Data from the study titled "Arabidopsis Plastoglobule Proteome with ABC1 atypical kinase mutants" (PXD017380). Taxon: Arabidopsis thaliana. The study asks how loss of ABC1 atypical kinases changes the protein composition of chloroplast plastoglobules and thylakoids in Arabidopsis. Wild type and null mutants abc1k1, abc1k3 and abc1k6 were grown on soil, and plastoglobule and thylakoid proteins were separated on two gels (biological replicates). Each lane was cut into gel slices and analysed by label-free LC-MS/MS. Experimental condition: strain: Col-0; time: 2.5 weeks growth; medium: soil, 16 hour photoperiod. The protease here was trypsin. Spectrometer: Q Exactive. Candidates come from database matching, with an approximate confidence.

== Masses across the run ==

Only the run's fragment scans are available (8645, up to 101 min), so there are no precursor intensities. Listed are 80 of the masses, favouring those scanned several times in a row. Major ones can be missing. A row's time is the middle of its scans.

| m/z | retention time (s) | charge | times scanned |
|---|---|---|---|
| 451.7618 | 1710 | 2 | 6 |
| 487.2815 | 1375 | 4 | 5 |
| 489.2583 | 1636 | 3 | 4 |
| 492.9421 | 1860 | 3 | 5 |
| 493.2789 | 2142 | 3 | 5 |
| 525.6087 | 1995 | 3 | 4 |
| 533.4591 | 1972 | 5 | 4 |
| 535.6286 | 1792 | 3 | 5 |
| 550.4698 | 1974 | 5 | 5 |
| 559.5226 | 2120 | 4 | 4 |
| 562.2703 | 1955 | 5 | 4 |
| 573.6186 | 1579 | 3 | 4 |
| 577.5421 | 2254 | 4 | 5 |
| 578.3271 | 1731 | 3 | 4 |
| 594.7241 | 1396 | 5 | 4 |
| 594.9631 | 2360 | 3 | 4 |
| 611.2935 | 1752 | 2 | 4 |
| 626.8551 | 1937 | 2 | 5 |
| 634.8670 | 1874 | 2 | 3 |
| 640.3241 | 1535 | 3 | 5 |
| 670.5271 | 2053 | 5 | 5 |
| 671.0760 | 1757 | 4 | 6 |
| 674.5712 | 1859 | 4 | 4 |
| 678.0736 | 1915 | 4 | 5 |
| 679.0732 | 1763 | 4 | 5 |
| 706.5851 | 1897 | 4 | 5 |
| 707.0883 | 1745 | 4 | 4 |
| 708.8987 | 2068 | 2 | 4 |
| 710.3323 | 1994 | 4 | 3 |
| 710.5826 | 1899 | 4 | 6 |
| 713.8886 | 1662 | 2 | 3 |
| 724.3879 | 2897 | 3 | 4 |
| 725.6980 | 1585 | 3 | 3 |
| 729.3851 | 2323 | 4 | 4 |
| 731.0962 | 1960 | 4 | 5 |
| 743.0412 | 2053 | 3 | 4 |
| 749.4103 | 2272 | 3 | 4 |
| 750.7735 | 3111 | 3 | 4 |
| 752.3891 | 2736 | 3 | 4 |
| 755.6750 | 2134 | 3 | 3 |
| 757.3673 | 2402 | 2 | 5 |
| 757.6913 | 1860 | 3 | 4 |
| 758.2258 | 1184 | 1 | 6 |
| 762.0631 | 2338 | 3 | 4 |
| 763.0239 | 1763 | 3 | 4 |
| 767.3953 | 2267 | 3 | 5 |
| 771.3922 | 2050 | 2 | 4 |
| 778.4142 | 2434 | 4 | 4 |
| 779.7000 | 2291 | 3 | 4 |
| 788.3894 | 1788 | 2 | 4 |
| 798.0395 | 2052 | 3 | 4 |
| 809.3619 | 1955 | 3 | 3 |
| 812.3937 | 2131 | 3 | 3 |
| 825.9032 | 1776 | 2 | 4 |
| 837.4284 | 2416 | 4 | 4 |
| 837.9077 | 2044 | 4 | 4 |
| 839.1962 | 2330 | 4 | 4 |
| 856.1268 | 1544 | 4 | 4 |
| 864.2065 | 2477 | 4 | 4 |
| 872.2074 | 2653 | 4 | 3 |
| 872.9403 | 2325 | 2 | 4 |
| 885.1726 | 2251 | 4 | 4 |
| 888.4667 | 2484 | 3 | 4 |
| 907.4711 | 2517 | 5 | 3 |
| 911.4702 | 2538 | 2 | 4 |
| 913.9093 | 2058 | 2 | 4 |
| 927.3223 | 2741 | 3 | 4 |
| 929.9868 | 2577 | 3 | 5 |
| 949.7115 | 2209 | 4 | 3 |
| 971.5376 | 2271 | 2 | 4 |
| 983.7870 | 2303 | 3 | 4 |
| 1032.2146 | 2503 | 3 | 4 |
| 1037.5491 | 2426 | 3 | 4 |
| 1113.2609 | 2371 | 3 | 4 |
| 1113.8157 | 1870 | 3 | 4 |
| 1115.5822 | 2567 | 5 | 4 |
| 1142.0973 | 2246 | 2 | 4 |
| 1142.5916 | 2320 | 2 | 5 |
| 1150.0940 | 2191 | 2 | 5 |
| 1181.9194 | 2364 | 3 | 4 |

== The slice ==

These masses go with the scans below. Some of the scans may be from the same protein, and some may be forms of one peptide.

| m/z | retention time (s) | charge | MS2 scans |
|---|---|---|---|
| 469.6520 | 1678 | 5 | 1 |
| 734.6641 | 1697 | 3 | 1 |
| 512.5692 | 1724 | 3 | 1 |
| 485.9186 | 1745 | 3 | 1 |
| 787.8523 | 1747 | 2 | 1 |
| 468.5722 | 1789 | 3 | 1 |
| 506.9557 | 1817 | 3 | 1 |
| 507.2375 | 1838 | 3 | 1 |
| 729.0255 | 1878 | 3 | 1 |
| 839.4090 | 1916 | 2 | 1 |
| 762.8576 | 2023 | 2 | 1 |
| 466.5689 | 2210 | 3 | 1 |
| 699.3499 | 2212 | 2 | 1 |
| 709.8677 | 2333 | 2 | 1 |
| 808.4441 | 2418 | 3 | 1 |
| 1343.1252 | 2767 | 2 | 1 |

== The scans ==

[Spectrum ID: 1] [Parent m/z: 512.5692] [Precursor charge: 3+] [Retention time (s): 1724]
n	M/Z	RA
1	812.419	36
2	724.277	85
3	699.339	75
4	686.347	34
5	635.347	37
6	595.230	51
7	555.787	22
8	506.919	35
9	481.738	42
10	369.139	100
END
Peak identities: 699.34 (y5); 812.42 (y6 +I); 369.14 (b3 +C[Carbamidomethyl]HA); 595.23 (b5 +PE); 724.28 (b6 +E)
Assignment: C[Carbamidomethyl]HAPEEIEM[Oxidation]IYK (0.90)
Protein: Glucose-6-phosphate isomerase 1, chloroplastic (PGI1, Q8H103)

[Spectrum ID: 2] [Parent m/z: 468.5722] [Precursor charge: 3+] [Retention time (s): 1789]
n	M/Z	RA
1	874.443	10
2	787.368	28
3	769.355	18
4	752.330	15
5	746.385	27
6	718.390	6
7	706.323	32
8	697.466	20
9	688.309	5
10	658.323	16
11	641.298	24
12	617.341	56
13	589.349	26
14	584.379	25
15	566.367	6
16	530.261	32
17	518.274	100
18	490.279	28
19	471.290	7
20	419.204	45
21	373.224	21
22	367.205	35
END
Peak identities: 530.26 (y4); 658.32 (y5 +Q); 787.37 (y6 +E); 419.20 (b3 +FRD); 518.27 (b4 +V); 617.34 (b5 +V); 746.39 (b6 +E); 874.44 (b7 +Q); 641.30 (y5-17); 769.36 (y6-18); 490.28 (a4); 589.35 (a5); 718.39 (a6)
Assignment: FRDVVEQYYGK (0.99)
Protein: Assimilatory sulfite reductase (ferredoxin), chloroplastic (SIR, Q9LZ66)

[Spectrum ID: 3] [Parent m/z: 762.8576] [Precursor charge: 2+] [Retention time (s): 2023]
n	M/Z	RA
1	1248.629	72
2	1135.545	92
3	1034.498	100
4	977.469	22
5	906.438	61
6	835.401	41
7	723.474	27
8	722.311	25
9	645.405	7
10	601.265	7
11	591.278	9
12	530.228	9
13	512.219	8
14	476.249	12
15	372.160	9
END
Peak identities: 476.25 (y4); 591.28 (y5 +D); 722.31 (y6 +M); 835.40 (y7 +L); 906.44 (y8 +A); 977.47 (y9 +A); 1034.50 (y10 +G); 1135.55 (y11 +T); 1248.63 (y12 +L); 372.16 (b3-18); 530.23 (b5-18); 601.27 (b6-18)
Assignment: EM[Oxidation]LTGAALMDEATR (0.99)
Protein: Glucose-6-phosphate isomerase 1, chloroplastic (PGI1, Q8H103)

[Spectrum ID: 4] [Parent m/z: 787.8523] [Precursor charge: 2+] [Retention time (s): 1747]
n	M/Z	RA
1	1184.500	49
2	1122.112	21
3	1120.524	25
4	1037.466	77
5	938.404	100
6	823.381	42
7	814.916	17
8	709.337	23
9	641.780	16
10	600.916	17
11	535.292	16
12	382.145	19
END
Peak identities: 535.29 (y5); 709.34 (y6 +C[Propionamide]); 823.38 (y7 +N); 938.40 (y8 +D); 1037.47 (y9 +V); 1184.50 (y10 +M[Oxidation]); 382.15 (int SFM[Oxidation])
Assignment: GVSFM[Oxidation]VDNC[Propionamide]STTAR (0.40)
Protein: Ketol-acid reductoisomerase, chloroplastic (At3g58610, Q05758), if the peptide is right

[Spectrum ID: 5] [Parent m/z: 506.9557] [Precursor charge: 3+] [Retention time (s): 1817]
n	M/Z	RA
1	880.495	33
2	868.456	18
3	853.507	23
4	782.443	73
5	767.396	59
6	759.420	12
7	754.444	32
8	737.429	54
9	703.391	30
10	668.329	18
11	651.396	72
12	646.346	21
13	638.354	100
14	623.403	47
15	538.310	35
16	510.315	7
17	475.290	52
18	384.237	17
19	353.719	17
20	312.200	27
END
Peak identities: 475.29 (y5); 638.35 (y6 +Y); 737.43 (y7 +V); 868.46 (y8 +M); 703.39 (y13^2+); 384.24 (b3 +LNR); 538.31 (b5 +PG); 651.40 (b6 +I); 782.44 (b7 +M); 510.32 (a5); 623.40 (a6); 754.44 (a7)
Assignment: LNRPGIMVYGGTIK (0.99)
Protein: Dihydroxy-acid dehydratase, chloroplastic (DHAD, Q9LIR4)

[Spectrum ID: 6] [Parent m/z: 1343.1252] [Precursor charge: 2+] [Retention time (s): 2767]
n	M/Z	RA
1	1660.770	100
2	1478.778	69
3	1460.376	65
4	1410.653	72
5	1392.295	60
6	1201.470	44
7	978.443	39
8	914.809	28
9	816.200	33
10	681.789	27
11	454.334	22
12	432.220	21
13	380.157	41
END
Peak identities: 432.22 (y3 +EQR); 978.44 (y9); 1410.65 (y13); 1660.77 (y15 +SY)
Assignment: TYDIVSAFQSYGEFVSGSISDEQR (0.60)
Protein: Dihydroxy-acid dehydratase, chloroplastic (DHAD, Q9LIR4), if the peptide is right

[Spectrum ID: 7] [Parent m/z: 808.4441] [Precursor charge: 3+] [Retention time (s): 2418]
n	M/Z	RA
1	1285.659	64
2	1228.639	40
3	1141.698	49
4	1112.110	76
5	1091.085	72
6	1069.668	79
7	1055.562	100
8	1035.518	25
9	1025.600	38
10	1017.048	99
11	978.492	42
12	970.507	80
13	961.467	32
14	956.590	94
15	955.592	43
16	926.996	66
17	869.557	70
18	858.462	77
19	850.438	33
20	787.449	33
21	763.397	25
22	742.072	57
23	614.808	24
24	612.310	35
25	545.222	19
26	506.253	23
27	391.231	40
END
Peak identities: 391.23 (y3 +FPK); 763.40 (y7); 850.44 (y8 +S); 978.49 (y9 +Q); 1228.64 (y11 +HL); 1285.66 (y12 +G); 858.46 (y16^2+); 927.00 (y17^2+ +H); 970.51 (y18^2+ +S); 1055.56 (y20^2+ +GL); 1112.11 (y21^2+ +L); 787.45 (b15^2+); 1017.05 (b20^2+); 961.47 (y9-17)
Assignment: SILGLSHGFLLGHLQSSGLDFPK (0.99)
Protein: Ketol-acid reductoisomerase, chloroplastic (At3g58610, Q05758)

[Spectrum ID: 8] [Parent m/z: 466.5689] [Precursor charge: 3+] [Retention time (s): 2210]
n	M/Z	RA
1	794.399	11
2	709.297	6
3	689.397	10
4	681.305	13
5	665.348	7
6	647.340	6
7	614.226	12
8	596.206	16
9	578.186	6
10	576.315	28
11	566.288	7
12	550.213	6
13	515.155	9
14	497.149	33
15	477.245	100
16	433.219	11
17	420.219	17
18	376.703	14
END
Peak identities: 420.22 (y4); 477.25 (y5 +G); 576.32 (y6 +V); 689.40 (y7 +L); 497.15 (b4); 596.21 (b5 +V); 709.30 (b6 +I); 681.31 (a6)
Assignment: DIDEVILVGGSTR plus an aluminium ion in place of three protons (+23.958 Da), site not determined (0.90)
Protein: Heat shock 70 kDa protein 6, chloroplastic (HSP70-6, Q9STW6) (or a close relative)

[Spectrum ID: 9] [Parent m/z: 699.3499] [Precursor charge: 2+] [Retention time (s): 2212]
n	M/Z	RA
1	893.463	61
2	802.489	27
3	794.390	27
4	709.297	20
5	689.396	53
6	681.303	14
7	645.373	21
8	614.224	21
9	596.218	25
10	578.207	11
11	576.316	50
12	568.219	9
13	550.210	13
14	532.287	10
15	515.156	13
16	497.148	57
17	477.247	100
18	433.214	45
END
Peak identities: 477.25 (y5); 576.32 (y6 +V); 689.40 (y7 +L); 802.49 (y8 +I); 497.15 (b4); 596.22 (b5 +V); 709.30 (b6 +I); 578.21 (b5-18)
Assignment: DIDEVILVGGSTR and an aluminium ion in place of three protons (+23.958 Da), position not fixed by the fragments (0.40)
Protein: Heat shock 70 kDa protein 6, chloroplastic (HSP70-6, Q9STW6) (or a close relative), if the peptide is right

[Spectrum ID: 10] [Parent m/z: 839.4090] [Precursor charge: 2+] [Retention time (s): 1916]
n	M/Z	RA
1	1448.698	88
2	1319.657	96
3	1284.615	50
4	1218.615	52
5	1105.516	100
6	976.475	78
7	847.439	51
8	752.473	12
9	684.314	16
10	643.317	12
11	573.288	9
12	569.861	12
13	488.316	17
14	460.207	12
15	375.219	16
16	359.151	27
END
Peak identities: 375.22 (y3 +IDK); 488.32 (y4 +L); 847.44 (y7 +GC[Propionamide]Q); 976.48 (y8 +E); 1105.52 (y9 +E); 1218.62 (y10 +L); 1319.66 (y11 +T); 1448.70 (y12 +E); 359.15 (b3 +TQE); 460.21 (b4 +T); 573.29 (b5 +L); 684.31 (b6-18)
Assignment: TQETLEEGC[Propionamide]QLIDK (0.70)
Protein: Succinate dehydrogenase [ubiquinone] flavoprotein subunit 1, mitochondrial (SDH1-1, O82663), if the peptide is right

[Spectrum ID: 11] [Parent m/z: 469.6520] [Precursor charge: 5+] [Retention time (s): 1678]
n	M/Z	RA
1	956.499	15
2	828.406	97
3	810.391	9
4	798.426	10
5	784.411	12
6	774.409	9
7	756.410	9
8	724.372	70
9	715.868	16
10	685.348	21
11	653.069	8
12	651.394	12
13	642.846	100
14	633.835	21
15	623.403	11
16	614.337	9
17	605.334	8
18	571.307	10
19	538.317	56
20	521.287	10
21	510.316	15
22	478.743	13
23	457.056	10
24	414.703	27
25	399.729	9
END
Peak identities: 828.41 (y7); 414.70 (y7^2+); 956.50 (y8 +K); 478.74 (y8^2+); 614.34 (y11^2+ +GTI); 642.85 (y12^2+ +G); 724.37 (y13^2+ +Y); 538.32 (b5); 651.39 (b6 +I); 798.43 (b7 +M[Oxidation]); 810.39 (y7-18); 605.33 (y11-18^2+); 633.84 (y12-18^2+); 715.87 (y13-17^2+); 521.29 (b5-17); 510.32 (a5); 623.40 (a6)
Assignment: LNRPGIM[Oxidation]VYGGTIKPGHFQDK (0.90)
Protein: Dihydroxy-acid dehydratase, chloroplastic (DHAD, Q9LIR4)

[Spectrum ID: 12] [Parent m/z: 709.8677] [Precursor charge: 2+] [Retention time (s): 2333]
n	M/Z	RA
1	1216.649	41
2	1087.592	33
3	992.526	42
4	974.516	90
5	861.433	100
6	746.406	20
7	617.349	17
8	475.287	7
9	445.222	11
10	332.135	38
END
Peak identities: 746.41 (y6); 861.43 (y7 +D); 974.52 (y8 +I); 1087.59 (y9 +L); 1216.65 (y10 +E)
Assignment: AMELIDELEVTR (0.90)
Protein: Anthranilate synthase alpha subunit 2, chloroplastic (ASA2, P32069)

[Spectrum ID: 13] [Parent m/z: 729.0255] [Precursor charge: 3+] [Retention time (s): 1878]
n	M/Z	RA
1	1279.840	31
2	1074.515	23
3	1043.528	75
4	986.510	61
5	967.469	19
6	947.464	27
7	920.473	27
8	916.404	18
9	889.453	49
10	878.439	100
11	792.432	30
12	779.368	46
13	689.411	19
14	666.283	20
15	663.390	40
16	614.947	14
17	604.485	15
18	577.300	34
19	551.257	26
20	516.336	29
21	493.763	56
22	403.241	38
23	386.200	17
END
Peak identities: none made
Assignment: not identified

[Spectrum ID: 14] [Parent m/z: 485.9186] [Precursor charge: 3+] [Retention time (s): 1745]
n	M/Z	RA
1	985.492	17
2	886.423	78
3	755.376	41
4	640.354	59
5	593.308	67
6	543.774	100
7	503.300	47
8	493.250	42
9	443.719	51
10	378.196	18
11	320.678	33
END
Peak identities: 503.30 (y5); 640.35 (y6 +H); 320.68 (y6^2+); 755.38 (y7 +D); 378.20 (y7^2+); 886.42 (y8 +M); 443.72 (y8^2+); 985.49 (y9 +V); 493.25 (y9^2+); 543.77 (y10^2+ +T); 593.31 (y11^2+ +V)
Assignment: GNVVTVMDHGASLR (0.99)
Protein: Anthranilate synthase alpha subunit 2, chloroplastic (ASA2, P32069)

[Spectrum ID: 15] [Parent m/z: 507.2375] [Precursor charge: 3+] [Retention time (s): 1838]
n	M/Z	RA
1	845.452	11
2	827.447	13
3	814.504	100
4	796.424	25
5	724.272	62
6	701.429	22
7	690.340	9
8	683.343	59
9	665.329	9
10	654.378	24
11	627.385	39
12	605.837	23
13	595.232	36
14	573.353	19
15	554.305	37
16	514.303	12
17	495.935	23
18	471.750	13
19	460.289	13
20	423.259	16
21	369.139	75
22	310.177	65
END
Relative to scan 1, this peptide measures about 16.00 Da lighter. Shared peaks include that scan's b3, b5 and b6. Moved by the same mass: scan 1's y5 to 683.34, y6 to 796.42.
Peak identities: 310.18 (y2 +YK); 423.26 (y3 +I); 554.31 (y4 +M); 683.34 (y5 +E); 796.42 (y6 +I); 369.14 (b3 +C[Carbamidomethyl]HA); 595.23 (b5 +PE); 724.27 (b6 +E); 665.33 (y5-18)
Assignment: C[Carbamidomethyl]HAPEEIEMIYK (0.99)
Protein: Glucose-6-phosphate isomerase 1, chloroplastic (PGI1, Q8H103)

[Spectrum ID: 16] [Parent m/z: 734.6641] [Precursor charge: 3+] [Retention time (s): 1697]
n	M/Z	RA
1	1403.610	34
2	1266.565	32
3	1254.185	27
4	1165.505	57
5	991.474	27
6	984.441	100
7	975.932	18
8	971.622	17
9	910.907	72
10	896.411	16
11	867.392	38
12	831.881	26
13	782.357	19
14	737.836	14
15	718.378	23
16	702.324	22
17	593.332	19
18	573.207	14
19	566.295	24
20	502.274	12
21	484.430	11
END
Peak identities: 718.38 (y7); 991.47 (y10 +TGD); 1165.51 (y11 +C[Propionamide]); 1266.57 (y12 +T); 1403.61 (y13 +H); 702.32 (y13^2+); 737.84 (y14^2+ +A); 831.88 (y16^2+ +TS); 867.39 (y17^2+ +A); 910.91 (y18^2+ +S); 984.44 (y19^2+ +F); 975.93 (y19-17^2+)
Assignment: AYFSATSAHTC[Propionamide]TGDGNAMVAR (0.90)
Protein: Succinate dehydrogenase [ubiquinone] flavoprotein subunit 1, mitochondrial (SDH1-1, O82663) (or a close relative)

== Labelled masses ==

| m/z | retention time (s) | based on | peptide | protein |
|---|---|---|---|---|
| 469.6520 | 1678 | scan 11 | LNRPGIM[Oxidation]VYGGTIKPGHFQDK | DHAD |
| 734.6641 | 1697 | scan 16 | AYFSATSAHTC[Propionamide]TGDGNAMVAR | SDH1-1 (or a close relative) |
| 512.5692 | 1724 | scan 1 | C[Carbamidomethyl]HAPEEIEM[Oxidation]IYK | PGI1 |
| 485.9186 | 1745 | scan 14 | GNVVTVMDHGASLR | ASA2 |
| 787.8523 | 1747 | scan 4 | GVSFM[Oxidation]VDNC[Propionamide]STTAR (only a guess) | At3g58610, if the peptide is right |
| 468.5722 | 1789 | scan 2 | FRDVVEQYYGK | SIR |
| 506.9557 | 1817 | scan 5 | LNRPGIMVYGGTIK | DHAD |
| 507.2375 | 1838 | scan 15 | C[Carbamidomethyl]HAPEEIEMIYK | PGI1 |
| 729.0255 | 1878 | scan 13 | unlabelled | - |
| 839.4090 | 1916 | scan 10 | TQETLEEGC[Propionamide]QLIDK (uncertain) | SDH1-1, if the peptide is right |
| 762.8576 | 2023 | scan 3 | EM[Oxidation]LTGAALMDEATR | PGI1 |
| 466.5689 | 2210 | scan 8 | DIDEVILVGGSTR with an aluminium ion in place of three protons (+23.958 Da); the site is not settled | HSP70-6 (or a close relative) |
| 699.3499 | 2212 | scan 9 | DIDEVILVGGSTR with an aluminium ion in place of three protons (+23.958 Da) (unlocalised) (only a guess) | HSP70-6 (or a close relative), if the peptide is right |
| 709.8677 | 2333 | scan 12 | AMELIDELEVTR | ASA2 |
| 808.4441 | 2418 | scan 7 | SILGLSHGFLLGHLQSSGLDFPK | At3g58610 |
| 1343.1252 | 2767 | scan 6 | TYDIVSAFQSYGEFVSGSISDEQR (uncertain) | DHAD, if the peptide is right |

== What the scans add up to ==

- Scans 1, 3 and 15: 2 peptides of Glucose-6-phosphate isomerase 1, chloroplastic (PGI1, Q8H103). These scans cover residues 329-342 and 564-575 of its 613 residues.
- Scans 5 and 11: 2 peptides of Dihydroxy-acid dehydratase, chloroplastic (DHAD, Q9LIR4). These scans cover residues 187-207 of its 608 residues. Scan 6 may belong here too.
- Scans 12 and 14: 2 peptides of Anthranilate synthase alpha subunit 2, chloroplastic (ASA2, P32069). These scans cover residues 158-171 and 504-515 of its 621 residues.